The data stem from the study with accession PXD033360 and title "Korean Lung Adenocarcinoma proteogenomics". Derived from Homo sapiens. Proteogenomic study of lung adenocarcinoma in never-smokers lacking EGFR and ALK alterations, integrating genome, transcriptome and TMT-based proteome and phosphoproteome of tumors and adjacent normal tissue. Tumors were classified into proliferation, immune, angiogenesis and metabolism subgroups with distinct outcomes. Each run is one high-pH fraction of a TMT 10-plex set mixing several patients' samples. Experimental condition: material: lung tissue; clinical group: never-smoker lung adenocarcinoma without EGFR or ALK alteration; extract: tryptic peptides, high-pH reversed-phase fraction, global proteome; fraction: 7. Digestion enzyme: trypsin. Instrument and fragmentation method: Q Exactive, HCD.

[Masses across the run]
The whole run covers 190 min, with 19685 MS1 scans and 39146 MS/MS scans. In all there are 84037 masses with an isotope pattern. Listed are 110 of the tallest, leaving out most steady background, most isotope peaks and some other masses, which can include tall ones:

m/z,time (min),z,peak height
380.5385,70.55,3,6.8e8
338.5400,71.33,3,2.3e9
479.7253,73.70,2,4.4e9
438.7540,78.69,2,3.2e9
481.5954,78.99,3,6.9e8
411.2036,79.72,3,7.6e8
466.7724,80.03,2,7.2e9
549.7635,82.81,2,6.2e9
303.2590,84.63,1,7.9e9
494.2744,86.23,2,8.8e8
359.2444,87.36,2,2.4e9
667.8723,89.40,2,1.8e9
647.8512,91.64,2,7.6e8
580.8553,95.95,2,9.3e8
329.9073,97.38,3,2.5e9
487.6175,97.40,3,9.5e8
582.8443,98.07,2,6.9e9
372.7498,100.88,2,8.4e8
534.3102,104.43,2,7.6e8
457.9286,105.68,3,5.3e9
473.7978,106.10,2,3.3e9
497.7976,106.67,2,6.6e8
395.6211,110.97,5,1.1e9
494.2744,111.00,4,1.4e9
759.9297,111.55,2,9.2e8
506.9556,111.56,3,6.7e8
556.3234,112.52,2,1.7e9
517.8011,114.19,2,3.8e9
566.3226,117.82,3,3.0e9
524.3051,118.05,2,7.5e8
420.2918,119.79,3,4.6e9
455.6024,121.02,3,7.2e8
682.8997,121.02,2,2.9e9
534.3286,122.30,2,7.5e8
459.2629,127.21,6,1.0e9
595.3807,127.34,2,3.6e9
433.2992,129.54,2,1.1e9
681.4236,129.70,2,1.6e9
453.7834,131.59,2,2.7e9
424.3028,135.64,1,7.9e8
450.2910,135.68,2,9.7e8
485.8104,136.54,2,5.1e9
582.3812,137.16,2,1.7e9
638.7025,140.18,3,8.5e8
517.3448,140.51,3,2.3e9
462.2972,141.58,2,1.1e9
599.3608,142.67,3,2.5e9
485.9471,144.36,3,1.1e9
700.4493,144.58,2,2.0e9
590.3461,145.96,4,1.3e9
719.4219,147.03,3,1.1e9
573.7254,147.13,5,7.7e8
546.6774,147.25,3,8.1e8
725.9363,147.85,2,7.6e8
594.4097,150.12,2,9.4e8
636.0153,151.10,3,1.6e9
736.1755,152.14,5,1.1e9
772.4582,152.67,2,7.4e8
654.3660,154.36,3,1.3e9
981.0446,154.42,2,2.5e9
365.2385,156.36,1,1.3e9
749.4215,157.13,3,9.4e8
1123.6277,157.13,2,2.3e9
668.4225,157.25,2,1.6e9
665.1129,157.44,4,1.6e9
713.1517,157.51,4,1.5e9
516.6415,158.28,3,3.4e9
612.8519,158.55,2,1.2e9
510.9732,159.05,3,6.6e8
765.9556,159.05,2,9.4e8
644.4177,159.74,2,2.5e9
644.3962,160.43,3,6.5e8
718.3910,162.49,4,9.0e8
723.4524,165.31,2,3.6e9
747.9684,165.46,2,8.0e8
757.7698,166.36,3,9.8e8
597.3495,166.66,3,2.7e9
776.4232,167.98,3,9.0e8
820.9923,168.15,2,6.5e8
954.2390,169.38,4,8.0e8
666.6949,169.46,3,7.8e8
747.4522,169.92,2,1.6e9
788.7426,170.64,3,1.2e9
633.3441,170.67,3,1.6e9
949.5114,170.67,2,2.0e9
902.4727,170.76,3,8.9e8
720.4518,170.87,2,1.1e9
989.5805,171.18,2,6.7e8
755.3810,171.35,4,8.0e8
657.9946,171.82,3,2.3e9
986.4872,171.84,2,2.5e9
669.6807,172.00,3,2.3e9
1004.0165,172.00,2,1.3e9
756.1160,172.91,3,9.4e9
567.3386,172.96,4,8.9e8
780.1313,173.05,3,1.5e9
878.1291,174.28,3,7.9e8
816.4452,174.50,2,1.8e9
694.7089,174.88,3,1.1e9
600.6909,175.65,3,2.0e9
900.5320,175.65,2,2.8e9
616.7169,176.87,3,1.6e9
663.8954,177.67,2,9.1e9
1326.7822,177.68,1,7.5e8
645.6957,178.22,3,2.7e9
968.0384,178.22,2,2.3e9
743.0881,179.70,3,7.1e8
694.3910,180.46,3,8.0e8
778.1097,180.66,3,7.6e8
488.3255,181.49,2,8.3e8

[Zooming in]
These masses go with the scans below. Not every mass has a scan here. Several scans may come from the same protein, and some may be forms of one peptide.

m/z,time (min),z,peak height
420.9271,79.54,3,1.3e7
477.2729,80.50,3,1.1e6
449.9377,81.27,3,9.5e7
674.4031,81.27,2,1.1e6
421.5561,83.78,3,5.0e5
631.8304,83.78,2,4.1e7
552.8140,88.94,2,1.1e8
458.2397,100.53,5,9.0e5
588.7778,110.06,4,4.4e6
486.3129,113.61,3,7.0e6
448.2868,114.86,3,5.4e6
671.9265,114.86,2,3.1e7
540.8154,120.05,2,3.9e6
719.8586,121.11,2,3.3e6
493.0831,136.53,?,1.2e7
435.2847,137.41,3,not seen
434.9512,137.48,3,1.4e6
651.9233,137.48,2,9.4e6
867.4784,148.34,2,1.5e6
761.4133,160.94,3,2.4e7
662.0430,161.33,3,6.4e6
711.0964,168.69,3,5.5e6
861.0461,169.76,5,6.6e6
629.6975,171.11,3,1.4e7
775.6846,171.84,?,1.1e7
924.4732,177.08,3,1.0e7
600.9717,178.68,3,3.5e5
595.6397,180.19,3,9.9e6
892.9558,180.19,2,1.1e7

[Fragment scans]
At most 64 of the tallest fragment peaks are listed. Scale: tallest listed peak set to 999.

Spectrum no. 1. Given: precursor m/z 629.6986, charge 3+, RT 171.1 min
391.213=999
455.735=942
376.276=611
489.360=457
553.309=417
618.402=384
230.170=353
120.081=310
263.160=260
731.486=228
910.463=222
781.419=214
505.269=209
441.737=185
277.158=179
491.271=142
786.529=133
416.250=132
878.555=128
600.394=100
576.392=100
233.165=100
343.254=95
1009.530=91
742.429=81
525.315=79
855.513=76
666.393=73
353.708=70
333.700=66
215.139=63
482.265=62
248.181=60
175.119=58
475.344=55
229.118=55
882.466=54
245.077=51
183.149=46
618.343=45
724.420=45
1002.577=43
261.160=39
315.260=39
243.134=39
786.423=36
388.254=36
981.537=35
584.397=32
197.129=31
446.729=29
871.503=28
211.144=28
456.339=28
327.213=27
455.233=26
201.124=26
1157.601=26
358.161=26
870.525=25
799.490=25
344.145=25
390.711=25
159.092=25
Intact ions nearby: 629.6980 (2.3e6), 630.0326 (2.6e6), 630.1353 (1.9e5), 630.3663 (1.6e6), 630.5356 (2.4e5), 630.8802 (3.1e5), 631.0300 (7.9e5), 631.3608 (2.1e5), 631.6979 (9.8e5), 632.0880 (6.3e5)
Suggested sequence: [+229.1629]-WHLDEVFLELK[+229.1629]
Confidence in the match: firm
Not ruled out: -
Protein: Cytochrome c oxidase assembly factor 1 homolog (COA1, Q9GZY4)
Assigned peaks:
mz,ion
120.08,Imm-F
159.09,Imm-W
201.12,internal-LD-CO
215.14,internal-LE-CO
229.12,internal-LD
230.17,tag ion
233.17,internal-FL-CO
243.13,internal-LE
245.08,internal-DE
261.16,internal-FL
277.16,b(2)^2+
333.70,b(3)^2+
344.15,internal-DEV
358.16,internal-LDE
376.28,y(1)
388.25,a(1)
391.21,b(4)^2+
416.25,b(1)
446.73,b(5)-H2O^2+
455.74,b(5)^2+
489.36,y(2)
505.27,b(6)^2+
525.32,a(2)
553.31,b(2)
600.39,y(3)-H2O
618.40,y(3)
666.39,b(3)
731.49,y(4)
781.42,b(4)
878.56,y(5)
882.47,a(5)
910.46,b(5)
981.54,a(6)
1009.53,b(6)

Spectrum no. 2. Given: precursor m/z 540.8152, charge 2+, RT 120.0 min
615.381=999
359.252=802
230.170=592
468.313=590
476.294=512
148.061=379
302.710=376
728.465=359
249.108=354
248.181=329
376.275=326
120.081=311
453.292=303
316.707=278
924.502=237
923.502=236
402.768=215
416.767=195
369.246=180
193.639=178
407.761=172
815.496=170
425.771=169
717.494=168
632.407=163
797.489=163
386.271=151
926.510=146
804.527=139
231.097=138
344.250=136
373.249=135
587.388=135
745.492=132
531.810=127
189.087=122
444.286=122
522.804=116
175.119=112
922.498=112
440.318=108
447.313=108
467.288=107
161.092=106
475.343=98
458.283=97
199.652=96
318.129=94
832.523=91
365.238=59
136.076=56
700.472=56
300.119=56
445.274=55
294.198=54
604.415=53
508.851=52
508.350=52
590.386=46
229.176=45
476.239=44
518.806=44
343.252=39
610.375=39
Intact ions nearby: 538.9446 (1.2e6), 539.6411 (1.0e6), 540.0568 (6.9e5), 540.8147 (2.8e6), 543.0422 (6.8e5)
Suggested sequence: [+229.1629]-RVFLSTE
Confidence in the match: good
Not ruled out: -
Protein: U3 small nucleolar ribonucleoprotein protein IMP4 (IMP4, Q96G21)
Assigned peaks:
mz,ion
120.08,Imm-F
148.06,y(1)
230.17,tag ion
231.10,y(2)-H2O
249.11,y(2)
318.13,y(3)-H2O
373.25,b(4)^2+
386.27,b(1)
407.76,b(5)-H2O^2+
416.77,b(5)^2+
458.28,b(6)-H2O^2+
467.29,b(6)^2+
468.31,b(2)-NH3
531.81,p-H2O^2+
604.42,a(3)
615.38,b(3)-NH3
632.41,b(3)
717.49,a(4)
728.47,b(4)-NH3
745.49,b(4)
804.53,a(5)
815.50,b(5)-NH3
832.52,b(5)

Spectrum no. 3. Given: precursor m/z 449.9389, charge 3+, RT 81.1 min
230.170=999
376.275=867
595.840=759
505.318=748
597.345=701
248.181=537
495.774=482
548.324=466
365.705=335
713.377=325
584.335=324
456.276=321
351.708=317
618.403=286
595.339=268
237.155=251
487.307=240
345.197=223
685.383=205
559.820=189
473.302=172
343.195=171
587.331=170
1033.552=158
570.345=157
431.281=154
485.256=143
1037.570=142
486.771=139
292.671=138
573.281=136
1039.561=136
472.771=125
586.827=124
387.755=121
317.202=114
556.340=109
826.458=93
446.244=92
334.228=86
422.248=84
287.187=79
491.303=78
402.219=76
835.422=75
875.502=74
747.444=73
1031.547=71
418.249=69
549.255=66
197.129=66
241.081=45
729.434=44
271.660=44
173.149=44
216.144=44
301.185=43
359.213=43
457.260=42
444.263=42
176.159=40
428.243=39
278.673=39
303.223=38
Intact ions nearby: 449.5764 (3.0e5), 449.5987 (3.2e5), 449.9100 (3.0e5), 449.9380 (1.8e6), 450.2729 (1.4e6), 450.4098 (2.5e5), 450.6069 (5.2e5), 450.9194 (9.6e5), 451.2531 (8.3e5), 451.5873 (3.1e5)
Suggested sequence: [+229.1629]-SRQELEK[+229.1629]
Confidence in the match: firm
Not ruled out: -
Protein: Myosin-11 (MYH11, P35749)
Assigned peaks:
mz,ion
230.17,tag ion
237.16,b(2)^2+
292.67,b(3)-NH3^2+
301.19,b(3)^2+
317.20,b(1)
365.71,b(4)^2+
376.28,y(1)
422.25,b(5)^2+
444.26,p-NH3^3+
456.28,b(2)-NH3
473.30,b(2)
486.77,b(6)^2+
487.31,y(2)-H2O
505.32,y(2)
584.34,b(3)-NH3
618.40,y(3)
713.38,b(4)-NH3
729.43,y(4)-H2O
747.44,y(4)
826.46,b(5)-NH3
875.50,y(5)

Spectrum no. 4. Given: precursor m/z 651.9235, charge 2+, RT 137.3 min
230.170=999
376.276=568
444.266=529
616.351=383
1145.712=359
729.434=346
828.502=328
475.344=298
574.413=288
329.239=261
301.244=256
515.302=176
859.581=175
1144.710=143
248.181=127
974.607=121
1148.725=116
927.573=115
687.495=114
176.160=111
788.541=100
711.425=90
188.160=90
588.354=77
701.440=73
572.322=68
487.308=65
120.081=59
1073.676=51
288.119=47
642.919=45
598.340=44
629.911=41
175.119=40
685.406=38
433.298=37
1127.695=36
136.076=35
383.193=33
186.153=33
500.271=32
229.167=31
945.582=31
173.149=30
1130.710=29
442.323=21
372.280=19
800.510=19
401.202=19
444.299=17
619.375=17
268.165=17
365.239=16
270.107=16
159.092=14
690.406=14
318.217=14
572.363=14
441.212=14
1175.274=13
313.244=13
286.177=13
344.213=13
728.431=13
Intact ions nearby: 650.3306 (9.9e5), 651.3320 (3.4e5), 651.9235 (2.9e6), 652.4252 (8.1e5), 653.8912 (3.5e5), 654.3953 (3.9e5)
Suggested sequence: [+229.1629]-VDATIVVK[+229.1629]
Confidence in the match: firm
Not ruled out: -
Protein: Rho guanine nucleotide exchange factor 16 (ARHGEF16, Q5VV41)
Assigned peaks:
mz,ion
230.17,tag ion
268.17,internal-ATI-H2O
270.11,internal-DAT-H2O
286.18,internal-ATI
288.12,internal-DAT
301.24,a(1)
329.24,b(1)
376.28,y(1)
401.20,internal-DATI
444.27,b(2)
475.34,y(2)
487.31,a(3)
515.30,b(3)
574.41,y(3)
588.35,a(4)
598.34,b(4)-H2O
616.35,b(4)
642.92,p-H2O^2+
687.50,y(4)
701.44,a(5)
711.43,b(5)-H2O
729.43,b(5)
788.54,y(5)
800.51,a(6)
828.50,b(6)
859.58,y(6)
927.57,b(7)
974.61,y(7)

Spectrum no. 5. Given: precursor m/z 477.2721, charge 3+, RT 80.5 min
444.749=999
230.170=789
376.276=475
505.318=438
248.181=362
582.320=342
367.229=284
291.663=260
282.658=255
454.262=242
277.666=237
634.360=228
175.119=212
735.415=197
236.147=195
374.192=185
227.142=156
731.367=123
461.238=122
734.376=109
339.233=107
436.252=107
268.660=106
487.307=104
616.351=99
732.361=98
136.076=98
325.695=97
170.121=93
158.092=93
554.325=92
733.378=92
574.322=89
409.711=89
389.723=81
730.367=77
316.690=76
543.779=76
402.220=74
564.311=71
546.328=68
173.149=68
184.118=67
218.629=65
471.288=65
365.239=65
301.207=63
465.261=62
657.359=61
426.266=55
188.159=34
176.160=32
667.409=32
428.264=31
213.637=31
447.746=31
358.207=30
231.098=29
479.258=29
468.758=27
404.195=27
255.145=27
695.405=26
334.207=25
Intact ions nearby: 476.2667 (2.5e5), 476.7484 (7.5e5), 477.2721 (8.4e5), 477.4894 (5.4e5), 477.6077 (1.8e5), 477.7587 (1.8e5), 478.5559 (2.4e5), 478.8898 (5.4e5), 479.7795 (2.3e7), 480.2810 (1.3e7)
Suggested sequence: [+229.1629]-HSQLTEEK[+229.1629]
Confidence in the match: firm
Not ruled out: -
Protein: Myosin-11 (MYH11, P35749)
Assigned peaks:
mz,ion
184.12,b(1)^2+
218.63,b(2)-H2O^2+
230.17,tag ion
282.66,b(3)-H2O^2+
291.66,b(3)^2+
339.23,a(1)
367.23,b(1)
376.28,y(1)
389.72,b(5)-H2O^2+
426.27,a(2)
436.25,b(2)-H2O
454.26,b(2)
487.31,y(2)-H2O
505.32,y(2)
554.33,a(3)
564.31,b(3)-H2O
582.32,b(3)
616.35,y(3)-H2O
634.36,y(3)
667.41,a(4)
695.41,b(4)
735.42,y(4)

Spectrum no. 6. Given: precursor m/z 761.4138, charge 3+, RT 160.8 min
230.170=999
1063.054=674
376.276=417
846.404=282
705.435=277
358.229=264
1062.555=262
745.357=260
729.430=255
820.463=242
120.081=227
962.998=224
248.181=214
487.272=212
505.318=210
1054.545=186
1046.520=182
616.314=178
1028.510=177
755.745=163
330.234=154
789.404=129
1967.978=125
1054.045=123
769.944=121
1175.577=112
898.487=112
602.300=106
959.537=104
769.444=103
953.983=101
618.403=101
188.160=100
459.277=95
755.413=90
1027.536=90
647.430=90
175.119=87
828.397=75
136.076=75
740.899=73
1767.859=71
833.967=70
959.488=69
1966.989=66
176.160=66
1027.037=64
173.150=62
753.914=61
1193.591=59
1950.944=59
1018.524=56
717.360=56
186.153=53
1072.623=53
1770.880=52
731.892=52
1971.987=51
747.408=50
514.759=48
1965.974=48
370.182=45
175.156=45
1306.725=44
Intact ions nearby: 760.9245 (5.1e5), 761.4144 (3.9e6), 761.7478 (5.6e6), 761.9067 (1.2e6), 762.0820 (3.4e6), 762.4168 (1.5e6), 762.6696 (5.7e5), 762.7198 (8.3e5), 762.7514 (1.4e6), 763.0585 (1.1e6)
Suggested sequence: [+229.1629]-QEEETLSFIRDSLEK[+229.1629]
Confidence in the match: firm
Not ruled out: -
Protein: Exocyst complex component 7 (EXOC7, Q9UPT5)
Assigned peaks:
mz,ion
120.08,Imm-F
230.17,tag ion
330.23,a(1)
358.23,b(1)
376.28,y(1)
459.28,a(2)
487.27,b(2)
505.32,y(2)
616.31,b(3)
618.40,y(3)
705.44,y(4)
717.36,a(4)
731.89,b(10)^2+
745.36,b(4)
755.41,p-H2O^3+
755.75,p-NH3^3+
769.44,y(11)^2+
769.94,y(11)^2+ iso1
789.40,b(11)^2+
820.46,y(5)
828.40,b(5)-H2O
833.97,y(12)^2+
846.40,b(5)
898.49,y(13)^2+
953.98,b(14)^2+
959.49,b(6)
959.54,y(6)-NH3
1018.52,a(7)
1028.51,b(7)-H2O
1046.52,b(7)
1072.62,y(7)-NH3
1175.58,b(8)-H2O
1193.59,b(8)
1306.73,y(9)-NH3

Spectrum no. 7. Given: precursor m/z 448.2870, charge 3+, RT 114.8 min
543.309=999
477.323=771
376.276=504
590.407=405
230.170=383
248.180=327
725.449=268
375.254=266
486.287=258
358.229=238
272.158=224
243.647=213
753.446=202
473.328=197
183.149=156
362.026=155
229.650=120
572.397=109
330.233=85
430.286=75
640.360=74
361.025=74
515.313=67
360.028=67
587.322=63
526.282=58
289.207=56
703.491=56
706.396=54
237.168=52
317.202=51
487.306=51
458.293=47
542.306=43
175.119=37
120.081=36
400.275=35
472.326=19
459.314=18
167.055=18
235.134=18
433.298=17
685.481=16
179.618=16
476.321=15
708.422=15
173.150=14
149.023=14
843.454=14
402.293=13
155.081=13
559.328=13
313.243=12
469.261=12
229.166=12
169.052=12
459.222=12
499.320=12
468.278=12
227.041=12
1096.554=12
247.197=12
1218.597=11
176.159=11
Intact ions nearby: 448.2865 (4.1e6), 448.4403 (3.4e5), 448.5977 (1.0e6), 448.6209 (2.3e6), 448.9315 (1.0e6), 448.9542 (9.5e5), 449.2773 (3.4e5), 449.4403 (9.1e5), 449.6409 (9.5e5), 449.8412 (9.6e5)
Suggested sequence: [+229.1629]-QQGPILTK[+229.1629]
Confidence in the match: firm
Not ruled out: -
Protein: a variant or close relative of Interleukin enhancer-binding factor 3 (ILF3, Q12906)
Assigned peaks:
mz,ion
155.08,internal-GP
230.17,tag ion
330.23,a(1)
358.23,b(1)
376.28,y(1)
458.29,a(2)
459.31,y(2)-H2O
468.28,b(2)-H2O
469.26,b(2)-NH3
477.32,y(2)
486.29,b(2)
515.31,a(3)
526.28,b(3)-NH3
543.31,b(3)
572.40,y(3)-H2O
590.41,y(3)
640.36,b(4)
685.48,y(4)-H2O
703.49,y(4)
725.45,a(5)
753.45,b(5)

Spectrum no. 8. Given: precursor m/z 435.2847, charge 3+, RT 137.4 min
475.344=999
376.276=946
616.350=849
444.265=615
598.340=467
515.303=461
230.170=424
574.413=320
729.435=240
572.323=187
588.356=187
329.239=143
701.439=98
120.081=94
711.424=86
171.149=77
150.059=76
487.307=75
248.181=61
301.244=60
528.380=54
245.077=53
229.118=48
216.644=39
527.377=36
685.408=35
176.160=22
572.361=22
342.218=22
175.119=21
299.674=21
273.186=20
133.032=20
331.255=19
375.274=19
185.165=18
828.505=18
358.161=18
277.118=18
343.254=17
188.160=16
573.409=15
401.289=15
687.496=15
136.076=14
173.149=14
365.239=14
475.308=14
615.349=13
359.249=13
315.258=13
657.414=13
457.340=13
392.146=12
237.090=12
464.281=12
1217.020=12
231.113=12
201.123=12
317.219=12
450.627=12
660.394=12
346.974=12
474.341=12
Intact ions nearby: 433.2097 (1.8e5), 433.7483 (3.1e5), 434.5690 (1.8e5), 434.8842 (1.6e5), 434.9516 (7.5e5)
Suggested sequence: [+229.1629]-VDATIVVK[+229.1629] selected as M+1
Confidence in the match: firm
Not ruled out: -
Protein: Rho guanine nucleotide exchange factor 16 (ARHGEF16, Q5VV41)
Assigned peaks:
mz,ion
230.17,tag ion
301.24,a(1)
329.24,b(1)
359.25,y(1)-NH3
376.28,y(1)
444.27,b(2)
475.34,y(2)
487.31,a(3)
515.30,b(3)
574.41,y(3)
588.36,a(4)
598.34,b(4)-H2O
616.35,b(4)
687.50,y(4)
701.44,a(5)
711.42,b(5)-H2O
729.44,b(5)
828.51,b(6)

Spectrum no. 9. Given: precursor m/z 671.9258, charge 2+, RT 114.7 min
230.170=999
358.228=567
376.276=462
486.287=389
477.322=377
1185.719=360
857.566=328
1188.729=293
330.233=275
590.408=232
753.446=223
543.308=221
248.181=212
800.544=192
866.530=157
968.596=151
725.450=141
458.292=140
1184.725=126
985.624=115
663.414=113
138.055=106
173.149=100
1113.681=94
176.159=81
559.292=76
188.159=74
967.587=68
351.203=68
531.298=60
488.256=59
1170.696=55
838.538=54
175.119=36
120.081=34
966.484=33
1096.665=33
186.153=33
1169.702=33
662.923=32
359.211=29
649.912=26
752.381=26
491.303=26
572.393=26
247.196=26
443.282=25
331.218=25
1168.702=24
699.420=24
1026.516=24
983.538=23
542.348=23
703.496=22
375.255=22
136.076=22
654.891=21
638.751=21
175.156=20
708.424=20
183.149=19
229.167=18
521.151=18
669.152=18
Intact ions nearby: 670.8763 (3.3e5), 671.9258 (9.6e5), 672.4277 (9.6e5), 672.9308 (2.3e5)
Same neutral mass as scan 7, at another charge and at about the same time. Recurring here: scan 7's b(1), b(2), b(3), b(5), y(1), y(2), y(3) and y(4).
Suggested sequence: [+229.1629]-QQGPILTK[+229.1629]
Confidence in the match: firm
Not ruled out: -
Protein: a variant or close relative of Interleukin enhancer-binding factor 3 (ILF3, Q12906)
Assigned peaks:
mz,ion
230.17,tag ion
330.23,a(1)
358.23,b(1)
376.28,y(1)
458.29,a(2)
477.32,y(2)
486.29,b(2)
543.31,b(3)
572.39,y(3)-H2O
590.41,y(3)
662.92,p-H2O^2+
663.41,p-NH3^2+
703.50,y(4)
725.45,a(5)
753.45,b(5)
800.54,y(5)
838.54,a(6)
857.57,y(6)
866.53,b(6)
968.60,y(7)-NH3
985.62,y(7)

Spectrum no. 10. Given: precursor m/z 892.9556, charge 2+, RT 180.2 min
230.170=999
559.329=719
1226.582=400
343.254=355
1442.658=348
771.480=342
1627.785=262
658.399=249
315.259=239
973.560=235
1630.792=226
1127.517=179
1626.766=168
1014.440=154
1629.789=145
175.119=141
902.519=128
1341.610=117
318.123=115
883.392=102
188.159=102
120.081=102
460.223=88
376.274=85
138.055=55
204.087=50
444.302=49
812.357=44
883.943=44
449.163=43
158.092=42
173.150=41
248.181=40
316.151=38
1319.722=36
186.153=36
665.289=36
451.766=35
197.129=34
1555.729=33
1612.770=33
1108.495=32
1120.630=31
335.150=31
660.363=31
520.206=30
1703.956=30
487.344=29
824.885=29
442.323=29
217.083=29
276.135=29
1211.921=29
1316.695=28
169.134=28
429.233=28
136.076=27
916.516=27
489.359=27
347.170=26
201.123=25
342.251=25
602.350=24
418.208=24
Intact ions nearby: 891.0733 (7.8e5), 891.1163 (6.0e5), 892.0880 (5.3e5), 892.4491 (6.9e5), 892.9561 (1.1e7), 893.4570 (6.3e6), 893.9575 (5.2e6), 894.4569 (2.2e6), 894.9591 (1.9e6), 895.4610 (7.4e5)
Suggested sequence: [+229.1629]-ITDVIMAFQAMC[+57.0215]R
Confidence in the match: firm
Not ruled out: -
Protein: Myosin-11 (MYH11, P35749)
Assigned peaks:
mz,ion
120.08,Imm-F
158.09,y(1)-NH3
175.12,y(1)
217.08,internal-TD
230.17,tag ion
276.14,internal-FQ
315.26,a(1)
316.15,internal-TDV
318.12,y(2)-NH3
335.15,y(2)
343.25,b(1)
347.17,internal-AFQ
418.21,internal-AFQA
429.23,internal-TDVI
444.30,b(2)
449.16,y(3)-NH3
520.21,y(4)-NH3
559.33,b(3)
658.40,b(4)
665.29,y(5)
771.48,b(5)
812.36,y(6)
883.39,y(7)
883.94,p-H2O^2+
902.52,b(6)
973.56,b(7)
1014.44,y(8)
1120.63,b(8)
1127.52,y(9)
1226.58,y(10)
1319.72,b(10)
1341.61,y(11)
1442.66,y(12)

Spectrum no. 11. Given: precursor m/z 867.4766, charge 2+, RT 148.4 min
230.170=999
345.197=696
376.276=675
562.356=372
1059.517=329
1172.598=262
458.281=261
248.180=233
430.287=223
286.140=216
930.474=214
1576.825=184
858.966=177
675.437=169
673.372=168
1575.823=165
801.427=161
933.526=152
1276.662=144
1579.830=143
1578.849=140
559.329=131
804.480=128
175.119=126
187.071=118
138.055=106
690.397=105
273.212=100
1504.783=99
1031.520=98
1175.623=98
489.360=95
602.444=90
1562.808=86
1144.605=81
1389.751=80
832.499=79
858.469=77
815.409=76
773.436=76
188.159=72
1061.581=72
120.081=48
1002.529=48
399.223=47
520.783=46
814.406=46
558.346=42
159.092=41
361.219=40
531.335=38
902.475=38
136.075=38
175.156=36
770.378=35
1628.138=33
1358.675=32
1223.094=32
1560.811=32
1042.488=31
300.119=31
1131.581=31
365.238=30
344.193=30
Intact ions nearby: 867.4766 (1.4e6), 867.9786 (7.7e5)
Suggested sequence: [+229.1629]-DITNQEELWK[+229.1629]
Confidence in the match: tentative
Not ruled out: [+229.1629]-DITNQEEIWK[+229.1629] (tentative)
Protein: STEAP1 protein (STEAP1, Q9UHE8) (or a close relative)
Assigned peaks, assuming the first:
mz,ion
159.09,Imm-W
230.17,tag ion
345.20,b(1)
376.28,y(1)
430.29,a(2)
458.28,b(2)
531.34,a(3)
559.33,b(3)
562.36,y(2)
673.37,b(4)
675.44,y(3)
773.44,a(5)
801.43,b(5)
804.48,y(4)
858.47,p-H2O^2+
858.97,p-NH3^2+
902.48,a(6)
930.47,b(6)
933.53,y(5)
1031.52,a(7)
1042.49,b(7)-NH3
1059.52,b(7)
1061.58,y(6)
1144.61,a(8)
1172.60,b(8)
1175.62,y(7)
1276.66,y(8)
1358.68,b(9)
1389.75,y(9)

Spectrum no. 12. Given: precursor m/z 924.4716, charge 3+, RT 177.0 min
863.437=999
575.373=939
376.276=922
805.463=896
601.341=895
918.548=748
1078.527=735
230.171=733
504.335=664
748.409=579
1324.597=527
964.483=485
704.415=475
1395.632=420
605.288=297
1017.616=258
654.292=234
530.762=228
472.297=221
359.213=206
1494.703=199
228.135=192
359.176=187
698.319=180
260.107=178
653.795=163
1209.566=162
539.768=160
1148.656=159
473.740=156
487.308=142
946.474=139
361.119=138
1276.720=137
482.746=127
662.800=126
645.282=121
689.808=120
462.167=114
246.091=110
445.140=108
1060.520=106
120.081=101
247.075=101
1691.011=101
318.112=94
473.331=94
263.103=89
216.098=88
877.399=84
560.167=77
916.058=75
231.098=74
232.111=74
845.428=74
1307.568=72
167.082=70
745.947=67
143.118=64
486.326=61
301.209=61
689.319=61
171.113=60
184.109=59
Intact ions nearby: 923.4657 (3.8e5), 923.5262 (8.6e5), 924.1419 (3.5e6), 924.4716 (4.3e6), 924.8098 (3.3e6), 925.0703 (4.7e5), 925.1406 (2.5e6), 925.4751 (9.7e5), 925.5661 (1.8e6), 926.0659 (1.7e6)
Suggested sequence: [+229.1629]-ELEFDTNMDAVQMVITEAQK[+229.1629] selected as M+1
Confidence in the match: firm
Not ruled out: -
Protein: Laminin subunit gamma-2 (LAMC2, Q13753)
Assigned peaks:
mz,ion
120.08,Imm-F
143.12,internal-AV-CO
171.11,internal-AV
216.10,internal-TN
228.14,internal-VQ
230.17,tag ion
231.10,internal-TE
232.11,internal-QM-CO
246.09,internal-NM
247.08,internal-MD
260.11,internal-QM
263.10,internal-FD
318.11,internal-MDA
359.18,internal-VQM
359.21,b(1)
361.12,internal-NMD
376.28,y(1)
462.17,internal-DTNM
472.30,b(2)
486.33,y(2)-H2O
487.31,y(2)-NH3
504.34,y(2)
575.37,y(3)
601.34,b(3)
704.42,y(4)
748.41,b(4)
805.46,y(5)
845.43,b(5)-H2O
863.44,b(5)
918.55,y(6)
946.47,b(6)-H2O
964.48,b(6)
1017.62,y(7)
1060.52,b(7)-H2O
1078.53,b(7)
1148.66,y(8)
1209.57,b(8)
1276.72,y(9)
1307.57,b(9)-NH3
1324.60,b(9)
1395.63,b(10)
1494.70,b(11)

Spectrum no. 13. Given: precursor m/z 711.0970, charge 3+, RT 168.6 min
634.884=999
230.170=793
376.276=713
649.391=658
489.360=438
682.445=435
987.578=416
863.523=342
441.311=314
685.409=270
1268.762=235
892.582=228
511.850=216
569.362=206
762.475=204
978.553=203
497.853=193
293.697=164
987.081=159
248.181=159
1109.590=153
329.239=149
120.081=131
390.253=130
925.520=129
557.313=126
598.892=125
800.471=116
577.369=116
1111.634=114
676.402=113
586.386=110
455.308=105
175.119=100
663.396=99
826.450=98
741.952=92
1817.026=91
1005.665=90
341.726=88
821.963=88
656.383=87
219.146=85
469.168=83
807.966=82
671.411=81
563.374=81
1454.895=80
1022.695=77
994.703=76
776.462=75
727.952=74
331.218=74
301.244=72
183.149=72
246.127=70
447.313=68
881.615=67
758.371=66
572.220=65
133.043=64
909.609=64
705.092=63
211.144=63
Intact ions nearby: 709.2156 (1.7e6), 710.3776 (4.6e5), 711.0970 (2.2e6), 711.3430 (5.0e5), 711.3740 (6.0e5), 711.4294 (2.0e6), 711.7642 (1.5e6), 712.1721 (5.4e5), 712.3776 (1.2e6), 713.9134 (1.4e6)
Suggested sequence: [+229.1629]-VTRLPLLMDTLC[+57.0215]LK[+229.1629]
Confidence in the match: firm
Not ruled out: -
Protein: Rho guanine nucleotide exchange factor 16 (ARHGEF16, Q5VV41)
Assigned peaks:
mz,ion
133.04,Imm-C(cam)
183.15,internal-LP-CO
211.14,internal-LP
230.17,tag ion
293.70,b(3)^2+
301.24,a(1)
329.24,b(1)
341.73,b(4)-NH3^2+
376.28,y(1)
390.25,b(5)-NH3^2+
455.31,b(6)^2+
489.36,y(2)
511.85,b(7)^2+
569.36,b(3)-NH3
577.37,b(8)^2+
586.39,b(3)
634.88,b(9)^2+
649.39,y(3)
676.40,b(10)-H2O^2+
682.45,b(4)-NH3
685.41,b(10)^2+
705.09,p-H2O^3+
741.95,b(11)^2+
762.48,y(4)
821.96,b(12)^2+
863.52,y(5)
881.62,a(6)
892.58,b(6)-NH3
909.61,b(6)
978.55,y(6)
994.70,a(7)
1005.67,b(7)-NH3
1022.70,b(7)
1109.59,y(7)
1268.76,b(9)

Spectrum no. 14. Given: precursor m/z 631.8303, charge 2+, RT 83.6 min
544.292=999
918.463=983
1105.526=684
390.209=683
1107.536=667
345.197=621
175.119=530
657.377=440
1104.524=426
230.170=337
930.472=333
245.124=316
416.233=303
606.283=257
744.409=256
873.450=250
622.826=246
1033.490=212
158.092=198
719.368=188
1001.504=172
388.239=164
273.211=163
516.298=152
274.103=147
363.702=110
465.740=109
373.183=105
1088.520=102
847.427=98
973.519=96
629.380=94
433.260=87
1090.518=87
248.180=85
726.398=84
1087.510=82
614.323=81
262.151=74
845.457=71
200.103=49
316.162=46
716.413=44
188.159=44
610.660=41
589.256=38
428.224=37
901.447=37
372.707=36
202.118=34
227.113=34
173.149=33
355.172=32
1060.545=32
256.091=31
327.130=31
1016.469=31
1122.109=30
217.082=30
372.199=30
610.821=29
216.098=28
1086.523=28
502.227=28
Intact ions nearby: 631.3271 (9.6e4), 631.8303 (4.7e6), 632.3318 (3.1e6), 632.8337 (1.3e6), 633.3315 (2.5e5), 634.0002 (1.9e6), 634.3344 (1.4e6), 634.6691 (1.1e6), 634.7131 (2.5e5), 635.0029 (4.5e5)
Suggested sequence: [+229.1629]-DAQISEGASR
Confidence in the match: firm
Not ruled out: -
Protein: Laminin subunit gamma-2 (LAMC2, Q13753)
Assigned peaks:
mz,ion
158.09,y(1)-NH3
175.12,y(1)
200.10,internal-AQ
216.10,internal-GAS
217.08,internal-SE
230.17,tag ion
245.12,y(2)-NH3
256.09,internal-SEG-H2O
262.15,y(2)
274.10,internal-SEG
316.16,y(3)-NH3
345.20,b(1)
372.20,y(4)-H2O
373.18,y(4)-NH3
388.24,a(2)
390.21,y(4)
416.23,b(2)
502.23,y(5)-NH3
516.30,a(3)
544.29,b(3)
589.26,y(6)-NH3
606.28,y(6)
622.83,p-H2O^2+
629.38,a(4)
657.38,b(4)
716.41,a(5)
719.37,y(7)
726.40,b(5)-H2O
744.41,b(5)
845.46,a(6)
847.43,y(8)
873.45,b(6)
918.46,y(9)
930.47,b(7)
973.52,a(8)
1001.50,b(8)

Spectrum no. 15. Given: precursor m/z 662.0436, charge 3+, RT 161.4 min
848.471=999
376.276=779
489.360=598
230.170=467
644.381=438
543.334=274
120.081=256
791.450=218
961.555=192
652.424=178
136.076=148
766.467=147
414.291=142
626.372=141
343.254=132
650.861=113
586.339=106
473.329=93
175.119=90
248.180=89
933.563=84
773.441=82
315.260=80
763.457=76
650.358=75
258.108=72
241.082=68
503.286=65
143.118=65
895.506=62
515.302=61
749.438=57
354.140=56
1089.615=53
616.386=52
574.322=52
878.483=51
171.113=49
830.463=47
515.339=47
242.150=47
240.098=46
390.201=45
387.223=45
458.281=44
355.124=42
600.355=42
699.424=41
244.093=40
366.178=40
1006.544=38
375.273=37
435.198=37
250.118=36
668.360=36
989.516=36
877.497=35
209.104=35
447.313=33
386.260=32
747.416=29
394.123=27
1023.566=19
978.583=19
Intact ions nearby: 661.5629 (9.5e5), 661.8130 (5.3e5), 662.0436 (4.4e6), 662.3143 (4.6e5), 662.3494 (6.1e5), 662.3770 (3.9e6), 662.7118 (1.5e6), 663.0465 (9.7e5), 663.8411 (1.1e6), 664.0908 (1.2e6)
Suggested sequence: [+229.1629]-IAETFGLQENYIK[+229.1629]
Confidence in the match: firm
Not ruled out: -
Protein: NEDD8 ultimate buster 1 (NUB1, Q9Y5A7)
Assigned peaks:
mz,ion
120.08,Imm-F
136.08,Imm-Y
143.12,internal-GL-CO
171.11,internal-GL
230.17,tag ion
240.10,internal-QE-H2O
242.15,internal-LQ
244.09,internal-EN
258.11,internal-QE
315.26,a(1)
343.25,b(1)
376.28,y(1)
414.29,b(2)
489.36,y(2)
503.29,y(6)-H2O^2+
515.34,a(3)
543.33,b(3)
616.39,a(4)
626.37,b(4)-H2O
644.38,b(4)
652.42,y(3)
749.44,y(4)-NH3
763.46,a(5)
766.47,y(4)
773.44,b(5)-H2O
791.45,b(5)
830.46,b(6)-H2O
848.47,b(6)
877.50,y(5)-H2O
878.48,y(5)-NH3
895.51,y(5)
933.56,a(7)
961.56,b(7)
1006.54,y(6)-NH3
1023.57,y(6)
1089.62,b(8)

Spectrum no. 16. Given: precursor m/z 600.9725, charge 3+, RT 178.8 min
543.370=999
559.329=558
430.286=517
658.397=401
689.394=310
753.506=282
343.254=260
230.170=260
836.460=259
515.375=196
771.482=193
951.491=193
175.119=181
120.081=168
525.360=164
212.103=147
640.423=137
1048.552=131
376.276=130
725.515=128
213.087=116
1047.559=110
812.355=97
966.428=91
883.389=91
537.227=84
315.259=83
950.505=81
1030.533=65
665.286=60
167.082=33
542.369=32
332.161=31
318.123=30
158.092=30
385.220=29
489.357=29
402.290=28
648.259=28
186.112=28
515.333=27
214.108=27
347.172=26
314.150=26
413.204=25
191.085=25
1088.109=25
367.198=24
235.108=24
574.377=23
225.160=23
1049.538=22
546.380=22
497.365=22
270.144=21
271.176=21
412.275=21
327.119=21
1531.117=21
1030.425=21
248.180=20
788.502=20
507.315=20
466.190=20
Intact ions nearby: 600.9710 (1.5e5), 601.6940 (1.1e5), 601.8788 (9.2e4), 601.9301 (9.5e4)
Against scan 10, the neutral mass is about 16.00 Da heavier. Shared peaks include that scan's b(1), b(3), b(4), b(5), y(1), y(5), y(6) and y(7). Moved by the same mass: that scan's y(8) to 1030.43.
Suggested sequence: [+229.1629]-ITDVIM[+15.9949]AFQAMC[+57.0215]R
Confidence in the match: firm
Not ruled out: -
Protein: Myosin-11 (MYH11, P35749)
Assigned peaks:
mz,ion
120.08,Imm-F
158.09,y(1)-NH3
175.12,y(1)
230.17,tag ion
315.26,a(1)
318.12,y(2)-NH3
343.25,b(1)
347.17,internal-AFQ
466.19,y(3)
537.23,y(4)
559.33,b(3)
648.26,y(5)-NH3
658.40,b(4)
665.29,y(5)
771.48,b(5)
812.36,y(6)
883.39,y(7)
966.43,y(8)-CH4SO
1030.43,y(8)

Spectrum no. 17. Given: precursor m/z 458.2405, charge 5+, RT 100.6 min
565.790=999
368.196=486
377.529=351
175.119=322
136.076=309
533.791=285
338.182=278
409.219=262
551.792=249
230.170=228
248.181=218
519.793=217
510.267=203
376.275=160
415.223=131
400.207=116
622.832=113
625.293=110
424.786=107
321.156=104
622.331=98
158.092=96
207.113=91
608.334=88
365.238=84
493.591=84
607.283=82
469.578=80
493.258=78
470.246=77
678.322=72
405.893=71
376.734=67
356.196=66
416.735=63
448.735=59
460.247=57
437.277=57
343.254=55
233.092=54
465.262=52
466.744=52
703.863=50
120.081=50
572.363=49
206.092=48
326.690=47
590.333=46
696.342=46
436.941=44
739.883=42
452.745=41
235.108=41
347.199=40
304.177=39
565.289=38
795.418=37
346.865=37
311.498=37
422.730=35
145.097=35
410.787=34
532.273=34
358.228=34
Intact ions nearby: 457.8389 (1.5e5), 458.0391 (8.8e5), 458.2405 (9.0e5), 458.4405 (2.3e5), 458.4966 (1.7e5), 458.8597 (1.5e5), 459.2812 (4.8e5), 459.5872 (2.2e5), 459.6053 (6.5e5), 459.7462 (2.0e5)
Suggested sequence: [+229.1629]-RHEM[+15.9949]PPHIYAIADTAYR selected as M+1
Confidence in the match: firm
Not ruled out: -
Protein: Myosin-11 (MYH11, P35749)
Assigned peaks:
mz,ion
136.08,Imm-Y
158.09,y(1)-NH3
175.12,y(1)
207.11,internal-YA-CO
230.17,tag ion
235.11,internal-YA
321.16,y(2)-NH3
326.69,b(3)^2+
338.18,y(2)
377.53,b(7)^3+
400.21,b(4)^2+
409.22,y(3)
415.22,b(8)^3+
448.74,b(5)^2+
469.58,b(9)^3+
493.26,b(10)^3+
493.59,b(10)^3+ iso1
510.27,y(4)
565.79,b(7)^2+
607.28,y(5)-H2O
622.33,b(8)^2+
622.83,b(8)^2+ iso1
625.29,y(5)
678.32,y(6)-H2O
703.86,b(9)^2+

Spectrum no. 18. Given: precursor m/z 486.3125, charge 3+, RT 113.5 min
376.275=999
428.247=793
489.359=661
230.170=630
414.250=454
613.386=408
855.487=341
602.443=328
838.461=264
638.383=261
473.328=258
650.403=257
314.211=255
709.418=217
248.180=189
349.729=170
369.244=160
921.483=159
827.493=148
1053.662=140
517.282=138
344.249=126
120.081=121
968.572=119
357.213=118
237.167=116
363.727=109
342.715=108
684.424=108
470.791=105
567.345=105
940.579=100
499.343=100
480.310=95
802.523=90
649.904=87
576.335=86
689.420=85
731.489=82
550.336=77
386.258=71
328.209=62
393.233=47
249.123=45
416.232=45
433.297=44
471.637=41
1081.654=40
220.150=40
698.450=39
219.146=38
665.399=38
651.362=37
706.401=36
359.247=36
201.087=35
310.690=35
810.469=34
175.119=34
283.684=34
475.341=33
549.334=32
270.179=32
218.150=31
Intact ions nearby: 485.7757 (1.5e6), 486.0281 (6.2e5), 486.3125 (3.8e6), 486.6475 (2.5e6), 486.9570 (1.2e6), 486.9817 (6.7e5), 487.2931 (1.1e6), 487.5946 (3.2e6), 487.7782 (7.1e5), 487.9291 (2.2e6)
Suggested sequence: [+229.1629]-RPTAAELLK[+229.1629]
Confidence in the match: firm
Not ruled out: -
Protein: STE20/SPS1-related proline-alanine-rich protein kinase (STK39, Q9UEW8)
Assigned peaks:
mz,ion
201.09,internal-AE
230.17,tag ion
283.68,b(3)-H2O^2+
328.21,b(4)^2+
359.25,y(1)-NH3
363.73,b(5)^2+
376.28,y(1)
428.25,b(6)^2+
480.31,p-H2O^3+
489.36,y(2)
567.35,b(3)-NH3
602.44,y(3)
638.38,b(4)-NH3
709.42,b(5)-NH3
731.49,y(4)
802.52,y(5)
827.49,a(6)
838.46,b(6)-NH3
855.49,b(6)
940.58,a(7)
968.57,b(7)
1053.66,a(8)
1081.65,b(8)

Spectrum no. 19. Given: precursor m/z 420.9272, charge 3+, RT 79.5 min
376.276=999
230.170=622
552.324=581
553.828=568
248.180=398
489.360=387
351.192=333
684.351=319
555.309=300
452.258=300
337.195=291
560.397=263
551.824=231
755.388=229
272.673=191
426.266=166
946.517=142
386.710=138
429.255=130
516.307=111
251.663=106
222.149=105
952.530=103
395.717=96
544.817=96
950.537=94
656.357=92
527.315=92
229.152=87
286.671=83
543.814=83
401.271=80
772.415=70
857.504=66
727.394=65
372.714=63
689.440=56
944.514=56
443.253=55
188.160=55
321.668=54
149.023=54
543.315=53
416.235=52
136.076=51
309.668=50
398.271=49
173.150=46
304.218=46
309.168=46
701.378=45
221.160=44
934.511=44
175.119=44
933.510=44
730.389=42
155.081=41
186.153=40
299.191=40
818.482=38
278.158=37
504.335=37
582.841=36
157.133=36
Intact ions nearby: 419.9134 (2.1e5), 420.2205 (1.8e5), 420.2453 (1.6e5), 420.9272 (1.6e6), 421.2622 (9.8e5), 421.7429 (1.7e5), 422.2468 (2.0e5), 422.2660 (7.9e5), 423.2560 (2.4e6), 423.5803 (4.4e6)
Suggested sequence: [+229.1629]-GREEAIK[+229.1629]
Confidence in the match: firm
Not ruled out: -
Protein: Myosin-11 (MYH11, P35749)
Assigned peaks:
mz,ion
222.15,b(2)^2+
230.17,tag ion
278.16,b(3)-NH3^2+
286.67,b(3)^2+
351.19,b(4)^2+
376.28,y(1)
386.71,b(5)^2+
426.27,b(2)-NH3
443.25,b(6)^2+
489.36,y(2)
555.31,b(3)-NH3
560.40,y(3)
684.35,b(4)-NH3
689.44,y(4)
701.38,b(4)
755.39,b(5)-NH3
772.42,b(5)
818.48,y(5)

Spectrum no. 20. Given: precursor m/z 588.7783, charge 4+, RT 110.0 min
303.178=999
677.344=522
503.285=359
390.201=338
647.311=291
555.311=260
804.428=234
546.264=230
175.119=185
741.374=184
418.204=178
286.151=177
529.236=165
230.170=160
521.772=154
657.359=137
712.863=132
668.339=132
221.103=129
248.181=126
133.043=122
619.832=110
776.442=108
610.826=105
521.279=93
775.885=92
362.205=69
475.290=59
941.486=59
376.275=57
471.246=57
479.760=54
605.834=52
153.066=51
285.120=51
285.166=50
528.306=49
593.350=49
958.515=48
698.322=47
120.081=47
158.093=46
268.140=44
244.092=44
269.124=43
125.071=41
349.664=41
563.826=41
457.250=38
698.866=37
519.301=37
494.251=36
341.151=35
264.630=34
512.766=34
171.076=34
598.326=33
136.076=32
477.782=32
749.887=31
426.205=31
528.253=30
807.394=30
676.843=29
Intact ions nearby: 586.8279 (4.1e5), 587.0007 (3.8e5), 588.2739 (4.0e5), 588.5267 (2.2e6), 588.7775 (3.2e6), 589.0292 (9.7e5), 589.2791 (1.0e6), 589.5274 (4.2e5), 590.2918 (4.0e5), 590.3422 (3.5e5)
Suggested sequence: [+229.1629]-C[+57.0215]LPGFHM[+15.9949]LTDAGC[+57.0215]TQDQR
Confidence in the match: good
Not ruled out: -
Protein: Laminin subunit gamma-2 (LAMC2, Q13753)
Assigned peaks:
mz,ion
120.08,Imm-F
133.04,Imm-C(cam)
158.09,y(1)-NH3
175.12,y(1)
230.17,tag ion
244.09,internal-QD
264.63,y(4)-H2O^2+
285.17,y(2)-H2O
286.15,y(2)-NH3
303.18,y(2)
362.21,a(1)
390.20,b(1)
418.20,y(3)
471.25,b(6)^2+
475.29,a(2)
503.29,b(2)
528.25,y(4)-H2O
529.24,y(4)-NH3
546.26,y(4)
647.31,y(5)
657.36,b(4)
804.43,b(5)
941.49,b(6)

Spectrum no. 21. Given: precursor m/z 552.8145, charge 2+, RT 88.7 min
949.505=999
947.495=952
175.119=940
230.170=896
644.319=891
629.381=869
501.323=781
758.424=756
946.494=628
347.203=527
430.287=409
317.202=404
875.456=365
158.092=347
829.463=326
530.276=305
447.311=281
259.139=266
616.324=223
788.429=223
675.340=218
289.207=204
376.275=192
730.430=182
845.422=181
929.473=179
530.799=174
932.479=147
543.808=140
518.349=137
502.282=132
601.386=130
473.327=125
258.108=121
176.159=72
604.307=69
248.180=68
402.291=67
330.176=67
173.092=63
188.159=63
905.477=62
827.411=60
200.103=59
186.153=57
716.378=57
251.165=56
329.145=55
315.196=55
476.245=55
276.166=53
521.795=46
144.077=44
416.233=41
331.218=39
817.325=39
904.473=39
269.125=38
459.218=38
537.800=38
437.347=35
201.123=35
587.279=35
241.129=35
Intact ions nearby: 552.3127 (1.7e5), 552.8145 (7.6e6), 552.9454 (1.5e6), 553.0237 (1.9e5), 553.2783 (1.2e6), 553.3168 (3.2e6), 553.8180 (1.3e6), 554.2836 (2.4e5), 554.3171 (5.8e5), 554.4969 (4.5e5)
Suggested sequence: [+229.1629]-SLAQEATR
Confidence in the match: firm
Not ruled out: -
Protein: Laminin subunit gamma-2 (LAMC2, Q13753)
Assigned peaks:
mz,ion
158.09,y(1)-NH3
173.09,internal-AT
175.12,y(1)
200.10,internal-AQ
230.17,tag ion
258.11,internal-QE
259.14,y(2)-NH3
276.17,y(2)
289.21,a(1)
317.20,b(1)
329.15,internal-AQE
330.18,y(3)-NH3
347.20,y(3)
402.29,a(2)
430.29,b(2)
459.22,y(4)-NH3
473.33,a(3)
476.25,y(4)
501.32,b(3)
543.81,p-H2O^2+
587.28,y(5)-NH3
601.39,a(4)
604.31,y(5)
629.38,b(4)
675.34,y(6)
730.43,a(5)
758.42,b(5)
788.43,y(7)
829.46,b(6)

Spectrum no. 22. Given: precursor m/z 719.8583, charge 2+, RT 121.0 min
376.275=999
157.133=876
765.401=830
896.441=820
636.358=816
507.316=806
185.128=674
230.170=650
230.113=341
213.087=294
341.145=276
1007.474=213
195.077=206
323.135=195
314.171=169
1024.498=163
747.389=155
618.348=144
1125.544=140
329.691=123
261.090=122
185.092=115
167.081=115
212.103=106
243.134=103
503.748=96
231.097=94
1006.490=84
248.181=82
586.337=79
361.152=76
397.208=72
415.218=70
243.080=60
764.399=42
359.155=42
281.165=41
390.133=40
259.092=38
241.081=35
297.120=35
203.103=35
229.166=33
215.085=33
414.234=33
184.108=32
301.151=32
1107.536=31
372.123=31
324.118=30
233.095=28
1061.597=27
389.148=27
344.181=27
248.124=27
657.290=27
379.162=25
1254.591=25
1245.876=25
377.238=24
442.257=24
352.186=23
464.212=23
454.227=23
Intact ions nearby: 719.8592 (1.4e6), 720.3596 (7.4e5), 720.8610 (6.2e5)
Suggested sequence: ALETQMEEMK[+229.1629]
Confidence in the match: firm
Not ruled out: -
Protein: Myosin-11 (MYH11, P35749)
Assigned peaks:
mz,ion
157.13,a(2)
185.13,b(2)
203.10,internal-ET-CO
212.10,internal-TQ-H2O
213.09,internal-ET-H2O
230.11,internal-TQ
230.17,tag ion
231.10,internal-ET
233.10,internal-ME-CO
241.08,internal-EE-H2O
243.08,internal-ME-H2O
243.13,internal-LE
259.09,internal-EE
261.09,internal-ME
314.17,b(3)
341.15,internal-ETQ-H2O
344.18,internal-LET
359.16,internal-ETQ
361.15,internal-TQM
372.12,internal-MEE-H2O
376.28,y(1)
389.15,internal-QME
390.13,internal-MEE
397.21,b(4)-H2O
415.22,b(4)
503.75,y(6)-H2O^2+
507.32,y(2)
618.35,y(3)-H2O
636.36,y(3)
657.29,b(6)-NH3
747.39,y(4)-H2O
765.40,y(4)
896.44,y(5)
1006.49,y(6)-H2O
1007.47,y(6)-NH3
1024.50,y(6)
1107.54,y(7)-H2O
1125.54,y(7)
1254.59,y(8)

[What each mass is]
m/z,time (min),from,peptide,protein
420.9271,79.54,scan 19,[+229.1629]-GREEAIK[+229.1629],MYH11
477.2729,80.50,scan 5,[+229.1629]-HSQLTEEK[+229.1629],MYH11
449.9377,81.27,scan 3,[+229.1629]-SRQELEK[+229.1629],MYH11
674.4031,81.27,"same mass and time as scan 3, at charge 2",[+229.1629]-SRQELEK[+229.1629],MYH11
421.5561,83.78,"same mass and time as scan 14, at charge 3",[+229.1629]-DAQISEGASR,LAMC2
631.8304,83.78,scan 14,[+229.1629]-DAQISEGASR,LAMC2
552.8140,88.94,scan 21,[+229.1629]-SLAQEATR,LAMC2
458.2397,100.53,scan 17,[+229.1629]-RHEM[+15.9949]PPHIYAIADTAYR selected as M+1,MYH11
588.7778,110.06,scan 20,[+229.1629]-C[+57.0215]LPGFHM[+15.9949]LTDAGC[+57.0215]TQDQR,LAMC2
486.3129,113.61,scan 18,[+229.1629]-RPTAAELLK[+229.1629],STK39
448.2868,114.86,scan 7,[+229.1629]-QQGPILTK[+229.1629],a variant or close relative of ILF3
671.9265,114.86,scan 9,[+229.1629]-QQGPILTK[+229.1629],a variant or close relative of ILF3
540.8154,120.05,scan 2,[+229.1629]-RVFLSTE,IMP4
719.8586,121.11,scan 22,ALETQMEEMK[+229.1629],MYH11
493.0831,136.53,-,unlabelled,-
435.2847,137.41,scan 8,[+229.1629]-VDATIVVK[+229.1629] selected as M+1,ARHGEF16
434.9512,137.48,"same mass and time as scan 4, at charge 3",[+229.1629]-VDATIVVK[+229.1629],ARHGEF16
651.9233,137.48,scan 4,[+229.1629]-VDATIVVK[+229.1629],ARHGEF16
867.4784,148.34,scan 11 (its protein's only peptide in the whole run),[+229.1629]-DITNQEELWK[+229.1629] (I or L uncertain),STEAP1 (or a close relative) (rests on one peptide)
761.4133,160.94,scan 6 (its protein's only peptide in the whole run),[+229.1629]-QEEETLSFIRDSLEK[+229.1629],EXOC7 (rests on one peptide)
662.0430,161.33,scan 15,[+229.1629]-IAETFGLQENYIK[+229.1629],NUB1
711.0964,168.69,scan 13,[+229.1629]-VTRLPLLMDTLC[+57.0215]LK[+229.1629],ARHGEF16
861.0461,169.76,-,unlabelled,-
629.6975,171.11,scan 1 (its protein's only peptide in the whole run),[+229.1629]-WHLDEVFLELK[+229.1629],COA1 (rests on one peptide)
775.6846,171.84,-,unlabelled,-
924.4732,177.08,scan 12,[+229.1629]-ELEFDTNMDAVQMVITEAQK[+229.1629] selected as M+1,LAMC2
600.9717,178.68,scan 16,[+229.1629]-ITDVIM[+15.9949]AFQAMC[+57.0215]R,MYH11
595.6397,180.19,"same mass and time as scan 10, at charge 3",[+229.1629]-ITDVIMAFQAMC[+57.0215]R,MYH11
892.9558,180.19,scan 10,[+229.1629]-ITDVIMAFQAMC[+57.0215]R,MYH11

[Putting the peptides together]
- Scans 3, 5, 10, 16, 17, 19 and 22: 6 peptides of Myosin-11 (MYH11, P35749). These scans cover residues 147-163, 786-798, 882-889, 1049-1055, 1536-1545 and 1639-1645 of its 1972 residues.
- Scans 4, 8 and 13: 2 peptides of Rho guanine nucleotide exchange factor 16 (ARHGEF16, Q5VV41). These scans cover residues 247-254 and 427-440 of its 709 residues.
- Scans 12, 14, 20 and 21: 4 peptides of Laminin subunit gamma-2 (LAMC2, Q13753). These scans cover residues 116-133, 666-675, 756-763 and 1064-1083 of its 1193 residues.